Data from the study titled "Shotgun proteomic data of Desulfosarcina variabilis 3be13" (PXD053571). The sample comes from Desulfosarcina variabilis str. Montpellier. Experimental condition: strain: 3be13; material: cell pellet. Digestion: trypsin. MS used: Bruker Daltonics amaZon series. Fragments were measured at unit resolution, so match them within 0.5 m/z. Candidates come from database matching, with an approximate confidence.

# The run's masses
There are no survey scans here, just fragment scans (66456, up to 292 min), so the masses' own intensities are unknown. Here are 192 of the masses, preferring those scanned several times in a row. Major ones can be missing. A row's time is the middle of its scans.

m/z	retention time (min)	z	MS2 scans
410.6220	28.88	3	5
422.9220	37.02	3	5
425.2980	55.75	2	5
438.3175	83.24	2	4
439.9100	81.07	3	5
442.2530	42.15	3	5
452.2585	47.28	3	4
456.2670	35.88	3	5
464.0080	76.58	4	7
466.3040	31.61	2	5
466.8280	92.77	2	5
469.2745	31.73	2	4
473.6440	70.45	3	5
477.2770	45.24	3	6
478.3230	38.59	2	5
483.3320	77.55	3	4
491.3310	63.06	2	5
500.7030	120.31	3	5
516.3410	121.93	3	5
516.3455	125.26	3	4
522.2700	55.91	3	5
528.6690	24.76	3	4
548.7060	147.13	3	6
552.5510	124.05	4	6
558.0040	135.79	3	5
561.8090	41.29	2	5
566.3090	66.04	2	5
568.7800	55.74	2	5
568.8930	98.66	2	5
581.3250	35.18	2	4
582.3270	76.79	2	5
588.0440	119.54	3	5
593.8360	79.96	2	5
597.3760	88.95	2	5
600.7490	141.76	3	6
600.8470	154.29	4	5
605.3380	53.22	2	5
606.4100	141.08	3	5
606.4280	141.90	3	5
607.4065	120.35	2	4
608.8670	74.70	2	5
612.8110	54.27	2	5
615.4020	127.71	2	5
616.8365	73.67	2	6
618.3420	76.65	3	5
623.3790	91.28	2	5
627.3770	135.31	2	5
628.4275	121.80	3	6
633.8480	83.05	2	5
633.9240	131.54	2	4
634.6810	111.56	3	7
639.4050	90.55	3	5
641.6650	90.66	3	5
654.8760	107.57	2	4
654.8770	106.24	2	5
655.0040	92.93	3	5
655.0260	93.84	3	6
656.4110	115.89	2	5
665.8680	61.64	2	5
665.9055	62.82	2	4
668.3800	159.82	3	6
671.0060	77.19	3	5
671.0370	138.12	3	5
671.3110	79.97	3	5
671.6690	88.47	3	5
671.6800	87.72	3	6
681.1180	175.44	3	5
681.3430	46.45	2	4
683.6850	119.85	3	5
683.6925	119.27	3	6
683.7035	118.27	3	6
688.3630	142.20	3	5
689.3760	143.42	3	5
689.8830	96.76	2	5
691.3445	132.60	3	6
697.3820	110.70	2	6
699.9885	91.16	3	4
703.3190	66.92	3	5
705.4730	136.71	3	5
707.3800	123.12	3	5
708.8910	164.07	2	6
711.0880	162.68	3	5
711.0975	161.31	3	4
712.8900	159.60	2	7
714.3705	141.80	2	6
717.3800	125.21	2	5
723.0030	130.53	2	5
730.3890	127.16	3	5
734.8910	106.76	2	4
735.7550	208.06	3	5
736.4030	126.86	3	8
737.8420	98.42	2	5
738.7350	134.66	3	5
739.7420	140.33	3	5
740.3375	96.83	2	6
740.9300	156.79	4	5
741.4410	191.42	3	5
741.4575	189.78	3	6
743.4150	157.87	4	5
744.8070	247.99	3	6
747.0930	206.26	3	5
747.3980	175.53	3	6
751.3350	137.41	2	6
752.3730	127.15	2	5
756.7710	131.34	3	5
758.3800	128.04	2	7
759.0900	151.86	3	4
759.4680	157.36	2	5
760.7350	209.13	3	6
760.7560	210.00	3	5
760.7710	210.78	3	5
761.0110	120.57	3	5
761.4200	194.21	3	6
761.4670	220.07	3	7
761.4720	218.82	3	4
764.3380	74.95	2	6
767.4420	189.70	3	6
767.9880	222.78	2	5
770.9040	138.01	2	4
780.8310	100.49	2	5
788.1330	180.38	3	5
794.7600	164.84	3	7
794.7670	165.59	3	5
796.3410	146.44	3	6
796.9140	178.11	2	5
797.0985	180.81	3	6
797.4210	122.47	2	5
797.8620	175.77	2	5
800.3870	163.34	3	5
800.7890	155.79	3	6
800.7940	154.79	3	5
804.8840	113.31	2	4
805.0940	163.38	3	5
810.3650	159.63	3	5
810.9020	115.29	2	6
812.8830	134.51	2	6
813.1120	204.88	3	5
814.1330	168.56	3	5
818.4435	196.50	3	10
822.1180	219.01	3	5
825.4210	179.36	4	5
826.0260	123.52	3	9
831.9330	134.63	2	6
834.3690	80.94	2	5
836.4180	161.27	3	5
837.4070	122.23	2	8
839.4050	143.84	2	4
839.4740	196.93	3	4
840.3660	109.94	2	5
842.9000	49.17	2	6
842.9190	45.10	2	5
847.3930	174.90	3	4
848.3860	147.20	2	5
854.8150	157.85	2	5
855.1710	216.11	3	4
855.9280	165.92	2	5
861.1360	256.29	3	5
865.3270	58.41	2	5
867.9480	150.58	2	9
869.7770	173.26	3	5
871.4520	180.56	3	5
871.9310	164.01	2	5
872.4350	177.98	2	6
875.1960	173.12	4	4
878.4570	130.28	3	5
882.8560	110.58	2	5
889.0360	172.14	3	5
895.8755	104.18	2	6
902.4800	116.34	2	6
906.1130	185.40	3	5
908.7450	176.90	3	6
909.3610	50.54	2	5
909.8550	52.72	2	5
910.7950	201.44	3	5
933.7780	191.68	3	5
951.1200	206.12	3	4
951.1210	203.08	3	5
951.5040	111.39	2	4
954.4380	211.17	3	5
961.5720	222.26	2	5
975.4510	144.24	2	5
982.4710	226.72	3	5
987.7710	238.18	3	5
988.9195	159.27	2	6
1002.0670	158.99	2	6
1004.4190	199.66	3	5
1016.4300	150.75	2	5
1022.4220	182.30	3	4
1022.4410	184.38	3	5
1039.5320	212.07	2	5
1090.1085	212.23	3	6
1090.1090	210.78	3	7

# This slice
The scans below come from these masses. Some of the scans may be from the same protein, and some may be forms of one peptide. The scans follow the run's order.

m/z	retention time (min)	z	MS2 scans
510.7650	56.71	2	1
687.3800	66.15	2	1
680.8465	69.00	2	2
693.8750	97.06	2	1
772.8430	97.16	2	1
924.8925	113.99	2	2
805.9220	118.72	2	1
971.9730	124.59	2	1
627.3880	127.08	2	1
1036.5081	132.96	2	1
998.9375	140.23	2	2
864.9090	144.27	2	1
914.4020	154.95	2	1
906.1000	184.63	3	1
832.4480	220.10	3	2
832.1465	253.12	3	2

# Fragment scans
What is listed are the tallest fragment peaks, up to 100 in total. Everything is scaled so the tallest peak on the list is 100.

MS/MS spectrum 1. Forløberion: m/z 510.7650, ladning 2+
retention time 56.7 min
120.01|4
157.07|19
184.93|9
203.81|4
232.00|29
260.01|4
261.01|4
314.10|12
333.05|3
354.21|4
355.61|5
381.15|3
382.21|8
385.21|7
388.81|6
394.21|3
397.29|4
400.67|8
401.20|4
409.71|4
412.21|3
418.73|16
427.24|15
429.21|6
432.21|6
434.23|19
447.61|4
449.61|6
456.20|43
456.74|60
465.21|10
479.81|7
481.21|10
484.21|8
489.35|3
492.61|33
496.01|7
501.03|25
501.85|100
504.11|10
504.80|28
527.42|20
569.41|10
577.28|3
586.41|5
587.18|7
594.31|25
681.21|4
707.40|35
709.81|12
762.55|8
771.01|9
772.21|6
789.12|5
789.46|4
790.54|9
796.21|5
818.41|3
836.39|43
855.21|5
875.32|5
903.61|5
Likeliest peptide: AIEIC(cam)TTGR
Match confidence: very high
From: Enoyl-CoA hydratase (DSCO28_67900, A0A5K8A1H0, Desulfosarcina ovata)
Interpreted peaks:
- 501.85: parent-H2O++
- 836.39: y7
- 707.40: y6
- 232.00: y2
- 594.31: y5
- 157.07: a2 or y1-H2O
- 434.23: y4
- 418.73: y7++
- 427.24: b4
- 314.10: b3
- 569.41: b5-H2O
- 184.93: b2
- 587.18: b5
- 354.21: y6++
- 789.46: b7
- 333.05: y3
- 577.28: y5-NH3

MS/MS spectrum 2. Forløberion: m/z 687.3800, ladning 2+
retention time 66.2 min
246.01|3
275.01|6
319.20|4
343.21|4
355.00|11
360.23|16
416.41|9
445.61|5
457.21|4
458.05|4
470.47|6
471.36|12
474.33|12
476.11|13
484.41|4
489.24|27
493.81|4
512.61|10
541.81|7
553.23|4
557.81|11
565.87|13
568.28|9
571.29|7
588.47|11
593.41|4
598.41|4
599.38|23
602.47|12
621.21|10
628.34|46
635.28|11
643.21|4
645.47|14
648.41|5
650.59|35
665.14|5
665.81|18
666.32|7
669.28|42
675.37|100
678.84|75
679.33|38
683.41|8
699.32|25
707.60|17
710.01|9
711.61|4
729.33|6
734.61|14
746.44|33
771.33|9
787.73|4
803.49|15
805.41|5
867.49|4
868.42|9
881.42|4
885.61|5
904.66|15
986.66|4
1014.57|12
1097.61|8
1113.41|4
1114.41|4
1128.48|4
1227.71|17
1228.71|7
Likeliest peptide: AVAEVTGASVENVK
Match confidence: very high
From: C4-dicarboxylate ABC transporter substrate-binding protein (DSCO28_47350, A0A5K7ZVB0, Desulfosarcina ovata)
Interpreted peaks:
- 675.37: y6
- 678.84: parent-H2O++
- 628.34: b7
- 679.33: parent-NH3++
- 746.44: y7
- 489.24: y4
- 699.32: b8
- 1227.71: b13
- 360.23: y3
- 803.49: y8
- 602.47: y12++
- 1014.57: b11
- 471.36: y4-H2O
- 588.47: y5
- 557.81: y11-H2O++
- 1228.71: b13 isotope
- 729.33: y7-NH3
- 885.61: b10
- 1128.48: b12
- 553.23: b6-H2O
- 867.49: b10-H2O

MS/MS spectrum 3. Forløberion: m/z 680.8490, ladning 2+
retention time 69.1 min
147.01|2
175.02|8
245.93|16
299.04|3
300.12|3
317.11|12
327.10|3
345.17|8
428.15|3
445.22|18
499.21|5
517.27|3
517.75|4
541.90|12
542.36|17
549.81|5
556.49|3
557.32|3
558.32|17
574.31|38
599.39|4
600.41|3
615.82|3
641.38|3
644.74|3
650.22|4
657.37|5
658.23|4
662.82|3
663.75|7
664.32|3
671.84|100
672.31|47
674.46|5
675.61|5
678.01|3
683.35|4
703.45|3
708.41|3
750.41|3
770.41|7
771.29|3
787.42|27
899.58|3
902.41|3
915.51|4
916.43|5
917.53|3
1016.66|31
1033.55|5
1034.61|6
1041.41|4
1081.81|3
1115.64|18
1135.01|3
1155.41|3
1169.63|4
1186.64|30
Likeliest peptide: not identified

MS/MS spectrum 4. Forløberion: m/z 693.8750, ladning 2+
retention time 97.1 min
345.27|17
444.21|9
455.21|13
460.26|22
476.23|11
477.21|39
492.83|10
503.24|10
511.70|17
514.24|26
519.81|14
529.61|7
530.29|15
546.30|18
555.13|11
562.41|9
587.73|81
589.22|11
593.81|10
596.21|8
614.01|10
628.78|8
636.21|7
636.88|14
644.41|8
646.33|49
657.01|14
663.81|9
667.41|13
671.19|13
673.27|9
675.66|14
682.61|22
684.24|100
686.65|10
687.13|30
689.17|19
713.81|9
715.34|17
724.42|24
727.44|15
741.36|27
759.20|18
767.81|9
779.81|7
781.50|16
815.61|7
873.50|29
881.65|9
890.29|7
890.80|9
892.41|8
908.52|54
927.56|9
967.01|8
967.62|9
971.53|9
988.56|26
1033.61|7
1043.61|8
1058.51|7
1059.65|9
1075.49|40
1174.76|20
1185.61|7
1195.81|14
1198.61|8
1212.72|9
Likeliest peptide: VLVSDNLGEDGIR
Match confidence: very high
From: D-3-phosphoglycerate dehydrogenase (serA_2, A0A5K7ZZ24, Desulfosarcina ovata)
Interpreted peaks:
- 587.73: y11++
- 646.33: y6
- 1075.49: y10
- 873.50: y8
- 741.36: b7
- 988.56: y9
- 514.24: b5
- 724.42: b7-NH3
- 460.26: y4
- 1174.76: y11
- 345.27: y3
- 781.50: b8-NH3
- 589.22: y5
- 927.56: b9
- 1212.72: b12
- 644.41: y12++
- 1058.51: y10-NH3

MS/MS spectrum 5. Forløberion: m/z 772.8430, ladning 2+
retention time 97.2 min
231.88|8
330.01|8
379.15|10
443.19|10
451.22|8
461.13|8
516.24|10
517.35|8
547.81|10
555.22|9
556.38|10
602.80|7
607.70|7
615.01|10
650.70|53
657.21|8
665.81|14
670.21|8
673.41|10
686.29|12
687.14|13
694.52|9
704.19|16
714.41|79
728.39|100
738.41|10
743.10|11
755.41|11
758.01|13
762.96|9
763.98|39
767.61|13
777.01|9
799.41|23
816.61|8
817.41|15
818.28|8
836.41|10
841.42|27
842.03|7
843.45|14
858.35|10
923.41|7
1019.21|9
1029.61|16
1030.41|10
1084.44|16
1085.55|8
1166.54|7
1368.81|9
Likeliest peptide: MLSEGGELPDHFGR
Match confidence: very high
From: sulfate adenylyltransferase (sat, A0A5K7Z5Z7, Desulfosarcina widdelii)
Interpreted peaks:
- 728.39: y6
- 650.70: y12++
- 763.98: parent-H2O++
- 841.42: y7
- 799.41: b8-H2O
- 1084.44: y10
- 1029.61: b10
- 704.19: b7
- 817.41: b8
- 686.29: b7-H2O
- 379.15: y3
- 516.24: y4
- 443.19: b4-H2O
- 1085.55: y10 isotope
- 818.28: b8 isotope
- 461.13: b4
- 231.88: y2
- 607.70: y11++
- 1166.54: b11

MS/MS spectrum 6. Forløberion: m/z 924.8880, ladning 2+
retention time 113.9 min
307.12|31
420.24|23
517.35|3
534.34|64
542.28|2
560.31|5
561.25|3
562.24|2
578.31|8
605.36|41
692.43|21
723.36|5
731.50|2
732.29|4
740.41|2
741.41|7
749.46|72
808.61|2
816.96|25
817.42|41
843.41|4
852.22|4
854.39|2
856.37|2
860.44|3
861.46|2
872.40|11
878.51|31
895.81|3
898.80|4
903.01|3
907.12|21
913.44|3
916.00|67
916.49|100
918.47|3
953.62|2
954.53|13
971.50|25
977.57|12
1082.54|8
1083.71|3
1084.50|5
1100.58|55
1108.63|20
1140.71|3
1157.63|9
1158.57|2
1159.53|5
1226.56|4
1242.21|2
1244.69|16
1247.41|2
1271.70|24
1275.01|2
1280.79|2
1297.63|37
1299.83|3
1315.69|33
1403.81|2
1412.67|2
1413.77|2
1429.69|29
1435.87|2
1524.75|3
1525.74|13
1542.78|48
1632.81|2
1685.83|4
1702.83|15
Likeliest peptide: DTPTYYMVEGSANIC(cam)K
Match confidence: very high
From: Acyl-CoA dehydrogenase (acdB, A0A5K7ZGC2, Desulfosarcina widdelii)
Interpreted peaks:
- 749.46: y7
- 916.00: parent-H2O++
- 534.34: y4
- 1100.58: b9
- 1542.78: b14
- 605.36: y5
- 1297.63: b12-H2O
- 1315.69: b12
- 307.12: y2
- 878.51: y8
- 1429.69: b13
- 971.50: b8
- 816.96: y14++
- 1271.70: y11
- 420.24: y3
- 692.43: y6
- 1108.63: y10
- 1244.69: b11
- 1702.83: b15
- 1525.74: b14-NH3
- 954.53: b8-NH3
- 977.57: y9
- 872.40: b7
- 1157.63: b10
- 1082.54: b9-H2O
- 578.31: b5
- 741.41: b6
- 560.31: b5-H2O
- 723.36: b6-H2O
- 1226.56: b11-H2O
- 1685.83: b15-NH3
- 1083.71: b9-H2O isotope
- 860.44: y8-H2O
- 517.35: y4-NH3
- 1524.75: b14-H2O
- 854.39: b7-H2O
- 1158.57: b10 isotope
- 953.62: b8-H2O
- 1412.67: b13-NH3
- 731.50: y7-H2O
- 1413.77: b13-NH3 isotope
- 1632.81: y14

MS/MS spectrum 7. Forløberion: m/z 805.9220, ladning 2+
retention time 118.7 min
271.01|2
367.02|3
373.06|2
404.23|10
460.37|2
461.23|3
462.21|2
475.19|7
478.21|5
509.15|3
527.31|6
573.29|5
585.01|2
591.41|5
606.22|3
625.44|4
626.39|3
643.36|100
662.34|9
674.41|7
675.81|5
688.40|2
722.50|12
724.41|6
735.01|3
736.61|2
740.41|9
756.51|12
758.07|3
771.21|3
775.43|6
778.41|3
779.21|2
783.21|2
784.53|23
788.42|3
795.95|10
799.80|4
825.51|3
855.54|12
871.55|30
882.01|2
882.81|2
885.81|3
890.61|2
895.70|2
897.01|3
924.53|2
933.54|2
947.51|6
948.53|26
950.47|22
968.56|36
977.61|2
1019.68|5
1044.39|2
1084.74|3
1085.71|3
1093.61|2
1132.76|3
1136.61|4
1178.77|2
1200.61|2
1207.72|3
Likeliest peptide: AGIGLDNVDIPAATQR
Match confidence: high
From: D-3-phosphoglycerate dehydrogenase (serA_2, A0A5K7ZZ24, Desulfosarcina ovata)
Interpreted peaks:
- 643.36: y6
- 968.56: b10
- 871.55: y8
- 950.47: b10-H2O
- 855.54: b9
- 722.50: b8-H2O
- 756.51: y7
- 404.23: y3
- 740.41: b8
- 475.19: y4
- 527.31: b6
- 1136.61: b12
- 625.44: y6-H2O
- 1207.72: b13
- 1084.74: y10

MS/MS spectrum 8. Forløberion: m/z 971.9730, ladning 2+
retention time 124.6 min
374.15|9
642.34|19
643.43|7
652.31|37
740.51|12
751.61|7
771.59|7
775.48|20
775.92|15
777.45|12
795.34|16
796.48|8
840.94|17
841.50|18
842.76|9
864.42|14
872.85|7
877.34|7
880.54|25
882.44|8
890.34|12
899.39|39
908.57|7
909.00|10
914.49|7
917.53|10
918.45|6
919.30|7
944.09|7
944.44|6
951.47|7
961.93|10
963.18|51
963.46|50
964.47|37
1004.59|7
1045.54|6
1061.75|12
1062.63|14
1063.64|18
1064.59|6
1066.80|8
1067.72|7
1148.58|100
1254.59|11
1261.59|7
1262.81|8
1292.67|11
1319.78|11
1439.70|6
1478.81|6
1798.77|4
Likeliest peptide: VYMAC(cam)GISGSFQHMGGIK
Match confidence: very high
From: Electron transfer flavoprotein subunit alpha (DSCO28_67810, A0A5K8A0V7, Desulfosarcina ovata)
Interpreted peaks:
- 1148.58: y11
- 963.18: parent-H2O++
- 899.39: y8-H2O or b17++
- 775.48: y15++
- 642.34: y6
- 840.94: y16++
- 795.34: b7
- 864.42: b8-H2O
- 777.45: b7-H2O
- 917.53: y8
- 374.15: y4
- 882.44: b8
- 796.48: b7 isotope
- 643.43: y6 isotope
- 1261.59: y12
- 1004.59: y9
- 1478.81: y14
- 918.45: y8 isotope

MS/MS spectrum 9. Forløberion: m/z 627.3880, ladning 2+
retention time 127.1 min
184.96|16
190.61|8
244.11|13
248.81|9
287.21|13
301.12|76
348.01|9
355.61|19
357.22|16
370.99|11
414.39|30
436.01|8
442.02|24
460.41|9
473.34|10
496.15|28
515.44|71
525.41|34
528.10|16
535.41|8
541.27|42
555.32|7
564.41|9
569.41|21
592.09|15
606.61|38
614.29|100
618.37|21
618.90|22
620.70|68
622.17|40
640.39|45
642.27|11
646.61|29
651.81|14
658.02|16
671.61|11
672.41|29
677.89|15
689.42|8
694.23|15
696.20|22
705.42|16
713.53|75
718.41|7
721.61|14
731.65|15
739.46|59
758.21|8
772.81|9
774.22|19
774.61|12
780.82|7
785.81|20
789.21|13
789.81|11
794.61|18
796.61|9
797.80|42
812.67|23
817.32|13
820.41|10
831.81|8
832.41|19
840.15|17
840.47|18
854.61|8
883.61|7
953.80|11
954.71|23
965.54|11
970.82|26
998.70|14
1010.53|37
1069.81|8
Likeliest peptide: ALADAVVVTLGPK
Match confidence: very high
From: Chaperonin GroEL (groL_1, A0A5K7ZKW5, Desulfosarcina ovata)
Interpreted peaks:
- 614.29: y6
- 301.12: y3
- 713.53: y7
- 515.44: y5
- 739.46: b8
- 640.39: b7
- 541.27: b6
- 1010.53: b11
- 414.39: y4 or a5
- 812.67: y8
- 618.37: parent-H2O++
- 840.47: b9
- 184.96: b2
- 357.22: y7++
- 592.09: y12++
- 998.70: y10
- 244.11: y2
- 535.41: y11++
- 1069.81: y11
- 883.61: y9

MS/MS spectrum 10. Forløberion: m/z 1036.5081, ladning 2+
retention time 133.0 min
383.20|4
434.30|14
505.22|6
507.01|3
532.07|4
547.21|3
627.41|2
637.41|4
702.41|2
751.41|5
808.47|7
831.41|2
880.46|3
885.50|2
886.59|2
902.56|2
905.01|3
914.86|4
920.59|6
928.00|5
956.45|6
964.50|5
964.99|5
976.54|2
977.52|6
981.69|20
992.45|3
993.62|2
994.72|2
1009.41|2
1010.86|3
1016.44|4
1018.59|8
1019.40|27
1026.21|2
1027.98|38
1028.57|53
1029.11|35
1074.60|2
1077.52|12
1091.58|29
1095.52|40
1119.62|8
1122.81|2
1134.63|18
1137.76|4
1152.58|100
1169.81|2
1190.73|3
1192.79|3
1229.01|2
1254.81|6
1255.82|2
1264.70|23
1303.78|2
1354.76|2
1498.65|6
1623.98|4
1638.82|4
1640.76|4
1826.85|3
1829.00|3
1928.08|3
Likeliest peptide: ALIIYGSTTGNTEDMAGMVK
Match confidence: very high
From: Flavodoxin (DSCO28_46300, A0A5K7ZV59, Desulfosarcina ovata)
Interpreted peaks:
- 1152.58: y11
- 1095.52: y10
- 1027.98: parent-H2O++
- 1091.58: b11
- 981.69: y9
- 1134.63: y11-H2O
- 434.30: y4
- 1077.52: y10-H2O
- 1498.65: y15
- 977.52: b10
- 920.59: b9
- 505.22: y5
- 964.50: y9-NH3
- 751.41: y7
- 1638.82: b16
- 1826.85: b18
- 880.46: y8
- 1192.79: b12
- 627.41: y12++
- 831.41: y16++
- 902.56: b9-H2O
- 1303.78: b13-H2O
- 1074.60: b11-NH3
- 1354.76: y13

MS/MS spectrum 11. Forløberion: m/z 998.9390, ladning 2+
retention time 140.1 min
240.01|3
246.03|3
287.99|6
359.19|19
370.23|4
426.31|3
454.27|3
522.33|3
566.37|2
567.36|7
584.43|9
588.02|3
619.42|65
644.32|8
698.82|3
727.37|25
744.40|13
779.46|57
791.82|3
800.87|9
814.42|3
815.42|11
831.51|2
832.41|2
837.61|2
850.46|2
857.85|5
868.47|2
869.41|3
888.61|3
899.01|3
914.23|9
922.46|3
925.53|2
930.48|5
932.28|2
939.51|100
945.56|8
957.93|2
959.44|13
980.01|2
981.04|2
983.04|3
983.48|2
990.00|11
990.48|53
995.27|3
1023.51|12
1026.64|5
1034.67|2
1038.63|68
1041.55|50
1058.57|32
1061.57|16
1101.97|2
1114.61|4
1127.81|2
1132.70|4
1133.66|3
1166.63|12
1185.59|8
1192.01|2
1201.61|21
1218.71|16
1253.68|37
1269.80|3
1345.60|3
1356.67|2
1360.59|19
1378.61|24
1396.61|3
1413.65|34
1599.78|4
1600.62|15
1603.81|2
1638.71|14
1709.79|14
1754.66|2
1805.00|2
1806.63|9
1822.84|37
Likeliest peptide: LGNLWC(cam)SQVC(cam)C(cam)PYALR
Match confidence: very high
From: FAD/NAD(P)-binding domain-containing protein (DSCW_57110, A0A5K7ZJ45, Desulfosarcina widdelii)
Interpreted peaks:
- 939.51: y7
- 1038.63: y8
- 619.42: y5
- 779.46: y6
- 1041.55: b9-NH3
- 1253.68: y10
- 1822.84: b15
- 1413.65: y11
- 1058.57: b9
- 727.37: b6-NH3
- 1378.61: b11
- 1201.61: b10-NH3
- 359.19: y3
- 1360.59: b11-H2O
- 1218.71: b10
- 1709.79: b14
- 1638.71: b13
- 959.44: b8
- 744.40: b6
- 1166.63: y9
- 990.00: parent-H2O++
- 584.43: b5
- 914.23: y14++
- 567.36: b5-NH3
- 1599.78: y12
- 370.23: a4
- 522.33: y4
- 814.42: b7-NH3
- 922.46: y7-NH3
- 1396.61: y11-NH3
- 566.37: b5-H2O
- 1805.00: b15-H2O
- 831.51: b7

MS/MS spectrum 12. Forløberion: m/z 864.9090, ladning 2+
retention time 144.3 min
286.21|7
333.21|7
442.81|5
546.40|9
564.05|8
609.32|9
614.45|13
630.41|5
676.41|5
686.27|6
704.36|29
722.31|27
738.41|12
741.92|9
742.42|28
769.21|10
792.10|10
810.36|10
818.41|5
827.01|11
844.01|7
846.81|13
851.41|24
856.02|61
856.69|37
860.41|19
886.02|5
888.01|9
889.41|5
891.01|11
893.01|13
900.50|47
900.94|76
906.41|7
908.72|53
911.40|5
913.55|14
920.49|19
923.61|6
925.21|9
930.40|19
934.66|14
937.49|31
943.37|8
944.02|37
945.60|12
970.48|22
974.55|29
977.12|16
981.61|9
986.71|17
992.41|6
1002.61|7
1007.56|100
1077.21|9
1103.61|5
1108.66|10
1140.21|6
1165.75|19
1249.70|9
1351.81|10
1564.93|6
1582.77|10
Likeliest peptide: VFMGEGTPTAEEFWK
Match confidence: very high
From: sulfate adenylyltransferase (sat, A0A5K7Z5Z7, Desulfosarcina widdelii)
Interpreted peaks:
- 1007.56: y8
- 856.02: parent-H2O++
- 704.36: b7-H2O
- 722.31: b7
- 920.49: b9
- 1165.75: y10
- 738.41: y5
- 1351.81: y12
- 1108.66: y9
- 1582.77: b14
- 1249.70: b12
- 609.32: y4
- 741.92: y13++
- 546.40: b5-H2O
- 333.21: y2
- 1564.93: b14-H2O
- 676.41: y12++
- 1103.61: b11-NH3

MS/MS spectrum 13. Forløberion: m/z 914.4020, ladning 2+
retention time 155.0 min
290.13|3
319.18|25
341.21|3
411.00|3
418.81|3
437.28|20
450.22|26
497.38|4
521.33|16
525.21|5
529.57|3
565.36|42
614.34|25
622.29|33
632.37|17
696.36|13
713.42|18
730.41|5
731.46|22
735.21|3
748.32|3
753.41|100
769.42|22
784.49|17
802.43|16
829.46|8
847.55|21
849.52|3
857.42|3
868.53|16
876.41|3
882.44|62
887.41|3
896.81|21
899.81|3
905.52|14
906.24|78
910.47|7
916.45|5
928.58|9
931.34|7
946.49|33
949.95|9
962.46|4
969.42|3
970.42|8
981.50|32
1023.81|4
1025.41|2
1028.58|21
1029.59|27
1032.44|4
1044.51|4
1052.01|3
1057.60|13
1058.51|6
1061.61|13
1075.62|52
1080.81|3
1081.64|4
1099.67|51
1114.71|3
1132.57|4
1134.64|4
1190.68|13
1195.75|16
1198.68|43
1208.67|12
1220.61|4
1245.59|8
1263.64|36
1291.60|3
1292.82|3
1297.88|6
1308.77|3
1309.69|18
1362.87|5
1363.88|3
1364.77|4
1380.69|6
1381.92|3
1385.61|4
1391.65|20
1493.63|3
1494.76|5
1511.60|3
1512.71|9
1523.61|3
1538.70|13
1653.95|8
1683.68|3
Likeliest peptide: GMETTLDVVEGMQFDR
Match confidence: very high
From: Chaperonin GroEL (groL_1, A0A5K7ZKW5, Desulfosarcina ovata)
Interpreted peaks:
- 753.41: y6
- 882.44: y7
- 1075.62: b10
- 565.36: y4
- 1263.64: b12
- 946.49: b9
- 981.50: y8
- 847.55: b8
- 1391.65: b13
- 437.28: y3
- 1195.75: y10
- 905.52: parent-H2O++
- 696.36: y5
- 1538.70: b14
- 1057.60: b10-H2O
- 928.58: b9-H2O
- 1245.59: b12-H2O
- 829.46: b8-H2O
- 1058.51: b10-H2O isotope
- 730.41: b7-H2O
- 1132.57: b11
- 1291.60: y11-NH3
- 1308.77: y11
- 1114.71: b11-H2O
- 748.32: b7

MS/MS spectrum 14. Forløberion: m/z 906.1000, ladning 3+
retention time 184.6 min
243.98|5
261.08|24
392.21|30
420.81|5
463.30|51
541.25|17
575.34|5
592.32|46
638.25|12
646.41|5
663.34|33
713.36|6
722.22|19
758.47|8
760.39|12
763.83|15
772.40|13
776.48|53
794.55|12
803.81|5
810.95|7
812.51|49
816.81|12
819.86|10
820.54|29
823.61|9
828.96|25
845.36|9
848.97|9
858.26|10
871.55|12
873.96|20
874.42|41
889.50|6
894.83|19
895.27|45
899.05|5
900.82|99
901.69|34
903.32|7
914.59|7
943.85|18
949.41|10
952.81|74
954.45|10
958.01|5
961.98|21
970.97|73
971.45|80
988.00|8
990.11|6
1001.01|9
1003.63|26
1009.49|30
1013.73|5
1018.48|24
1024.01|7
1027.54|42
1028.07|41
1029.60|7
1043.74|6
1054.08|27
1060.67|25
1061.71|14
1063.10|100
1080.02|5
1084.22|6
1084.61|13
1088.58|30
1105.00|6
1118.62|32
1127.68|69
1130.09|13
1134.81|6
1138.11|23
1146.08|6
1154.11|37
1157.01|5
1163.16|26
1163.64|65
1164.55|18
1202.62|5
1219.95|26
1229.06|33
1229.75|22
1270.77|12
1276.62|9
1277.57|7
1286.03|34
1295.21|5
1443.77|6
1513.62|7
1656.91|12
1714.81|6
Likeliest peptide: EIAQVGTISANNDETIGNIIAEAMNK
Match confidence: very high
From: Chaperonin GroEL (groL_1, A0A5K7ZKW5, Desulfosarcina ovata)
Interpreted peaks:
- 1063.10: b21++
- 971.45: b19++
- 952.81: y18++
- 1127.68: b22++
- 776.48: y7
- 463.30: y4
- 812.51: b8
- 592.32: y5
- 1027.54: b20++
- 1154.11: b23-H2O++
- 1286.03: b25++
- 1229.06: b24++
- 663.34: y6
- 1118.62: b22-H2O++
- 392.21: y3
- 1009.49: y19++
- 1088.58: y21++
- 1054.08: b21-H2O++
- 1163.16: b23++
- 1003.63: y9
- 828.96: b16++
- 1060.67: y10
- 1018.48: b20-H2O++
- 261.08: y2
- 1138.11: y22++
- 961.98: b19-H2O++
- 873.96: y16++
- 722.22: b14++
- 541.25: b5
- 1061.71: y10 isotope
- 1084.61: b11
- 772.40: b15++
- 816.81: y15++
- 794.55: b8-H2O
- 871.55: y8-H2O or a9
- 1656.91: b16
- 1276.62: b25-H2O++
- 758.47: y7-H2O
- 914.59: b18++
- 889.50: y8
- 646.41: y6-NH3
- 575.34: y5-NH3

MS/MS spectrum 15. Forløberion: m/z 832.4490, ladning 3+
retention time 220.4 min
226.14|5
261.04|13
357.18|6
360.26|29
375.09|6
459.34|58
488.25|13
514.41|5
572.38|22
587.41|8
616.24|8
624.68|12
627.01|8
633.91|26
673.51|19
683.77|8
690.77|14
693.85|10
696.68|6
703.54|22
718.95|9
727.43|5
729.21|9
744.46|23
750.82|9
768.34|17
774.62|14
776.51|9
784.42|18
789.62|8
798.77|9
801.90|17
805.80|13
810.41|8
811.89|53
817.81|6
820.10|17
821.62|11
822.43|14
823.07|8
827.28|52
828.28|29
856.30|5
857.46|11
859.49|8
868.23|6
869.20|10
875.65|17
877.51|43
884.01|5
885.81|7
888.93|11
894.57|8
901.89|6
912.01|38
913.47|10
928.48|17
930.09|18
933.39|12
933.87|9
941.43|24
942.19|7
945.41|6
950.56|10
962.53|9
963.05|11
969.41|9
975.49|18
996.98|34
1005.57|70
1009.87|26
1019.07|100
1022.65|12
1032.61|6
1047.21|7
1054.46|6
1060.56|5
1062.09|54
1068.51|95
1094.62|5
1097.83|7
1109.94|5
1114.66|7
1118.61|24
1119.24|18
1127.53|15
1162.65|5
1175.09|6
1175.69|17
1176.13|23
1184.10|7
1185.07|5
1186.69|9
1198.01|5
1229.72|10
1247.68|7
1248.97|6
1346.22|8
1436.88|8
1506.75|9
Likeliest peptide: MGKPLVIIAEDVDGEALATLVVNK
Match confidence: very high
From: Chaperonin GroEL (groL_1, A0A5K7ZKW5, Desulfosarcina ovata)
Interpreted peaks:
- 1019.07: b20++
- 1068.51: b21++
- 459.34: y4
- 912.01: b18++
- 360.26: y3
- 633.91: b12++
- 1118.61: b22++
- 744.46: y7
- 572.38: y5
- 673.51: y6
- 784.42: b15++
- 928.48: y9
- 820.10: b16++
- 822.43: y16++
- 261.04: y2
- 857.46: y8
- 1229.72: y12
- 962.53: b19++
- 1114.66: y11
- 1175.09: b23++
- 1032.61: y20-H2O++
- 727.43: y7-NH3

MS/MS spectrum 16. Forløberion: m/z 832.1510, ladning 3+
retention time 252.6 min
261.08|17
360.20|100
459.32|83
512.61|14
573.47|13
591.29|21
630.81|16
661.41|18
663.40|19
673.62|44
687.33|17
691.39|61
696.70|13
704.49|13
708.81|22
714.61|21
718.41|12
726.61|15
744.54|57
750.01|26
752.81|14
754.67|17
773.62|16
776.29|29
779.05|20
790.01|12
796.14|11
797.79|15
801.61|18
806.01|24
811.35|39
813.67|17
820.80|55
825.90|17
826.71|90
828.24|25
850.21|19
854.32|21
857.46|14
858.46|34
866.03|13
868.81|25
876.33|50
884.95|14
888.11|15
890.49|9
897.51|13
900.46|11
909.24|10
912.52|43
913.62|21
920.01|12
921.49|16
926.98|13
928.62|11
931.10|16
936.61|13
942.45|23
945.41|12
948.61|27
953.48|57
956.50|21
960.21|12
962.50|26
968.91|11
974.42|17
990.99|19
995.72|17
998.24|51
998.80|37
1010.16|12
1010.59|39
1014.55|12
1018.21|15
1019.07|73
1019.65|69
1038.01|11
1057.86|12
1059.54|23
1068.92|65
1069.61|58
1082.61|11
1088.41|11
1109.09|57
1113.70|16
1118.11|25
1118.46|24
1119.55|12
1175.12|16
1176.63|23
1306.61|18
Likeliest peptide: TGKPLLIIAEDVDGEALATLIVNK picked at isotope +1
Match confidence: very low
From: a variant or close relative of Chaperonin GroEL (groL_1, A0A5K7ZKW5, Desulfosarcina ovata), if the peptide is right
Interpreted peaks:
- 360.20: y3
- 1019.65: b10-NH3
- 998.80: y19++
- 868.81: b17++
- 942.45: y9 or y18++
- 687.33: y6
- 825.90: parent-H2O+++
- 261.08: y2

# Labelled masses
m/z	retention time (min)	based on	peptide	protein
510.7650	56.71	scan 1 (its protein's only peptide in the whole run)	AIEIC(cam)TTGR	Enoyl-CoA hydratase (A0A5K8A1H0) (rests on one peptide)
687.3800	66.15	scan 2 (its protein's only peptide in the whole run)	AVAEVTGASVENVK	C4-dicarboxylate ABC transporter substrate-binding protein (A0A5K7ZVB0) (rests on one peptide)
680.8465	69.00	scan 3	not assigned	-
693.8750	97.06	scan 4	VLVSDNLGEDGIR	D-3-phosphoglycerate dehydrogenase (A0A5K7ZZ24)
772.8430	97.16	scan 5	MLSEGGELPDHFGR	sat
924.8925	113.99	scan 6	DTPTYYMVEGSANIC(cam)K	acdB
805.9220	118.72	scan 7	AGIGLDNVDIPAATQR	D-3-phosphoglycerate dehydrogenase (A0A5K7ZZ24)
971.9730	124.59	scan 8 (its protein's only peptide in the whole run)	VYMAC(cam)GISGSFQHMGGIK	Electron transfer flavoprotein subunit alpha (A0A5K8A0V7) (rests on one peptide)
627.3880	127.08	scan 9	ALADAVVVTLGPK	Chaperonin GroEL (A0A5K7ZKW5)
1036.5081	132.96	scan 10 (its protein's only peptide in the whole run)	ALIIYGSTTGNTEDMAGMVK	Flavodoxin (A0A5K7ZV59) (rests on one peptide)
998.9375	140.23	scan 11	LGNLWC(cam)SQVC(cam)C(cam)PYALR	FAD/NAD(P)-binding domain-containing protein (A0A5K7ZJ45)
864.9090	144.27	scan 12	VFMGEGTPTAEEFWK	sat
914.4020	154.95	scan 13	GMETTLDVVEGMQFDR	Chaperonin GroEL (A0A5K7ZKW5)
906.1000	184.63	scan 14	EIAQVGTISANNDETIGNIIAEAMNK	Chaperonin GroEL (A0A5K7ZKW5)
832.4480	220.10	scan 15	MGKPLVIIAEDVDGEALATLVVNK	Chaperonin GroEL (A0A5K7ZKW5)
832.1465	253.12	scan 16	TGKPLLIIAEDVDGEALATLIVNK picked at isotope +1 (only a guess)	a variant or close relative of Chaperonin GroEL (A0A5K7ZKW5), if the peptide is right

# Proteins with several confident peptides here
- Scans 4 and 7: 2 peptides of D-3-phosphoglycerate dehydrogenase (serA_2, A0A5K7ZZ24, Desulfosarcina ovata). These scans cover residues 3-15 and 71-86 of its 526 residues.
- Scans 5 and 12: 2 peptides of sulfate adenylyltransferase (sat, A0A5K7Z5Z7, Desulfosarcina widdelii). These scans cover residues 137-151 and 381-394 of its 423 residues.
- Scans 9, 13, 14 and 15: 4 peptides of Chaperonin GroEL (groL_1, A0A5K7ZKW5, Desulfosarcina ovata). These scans cover residues 22-34, 143-168, 182-197 and 243-266 of its 553 residues. Scan 16 may belong here too.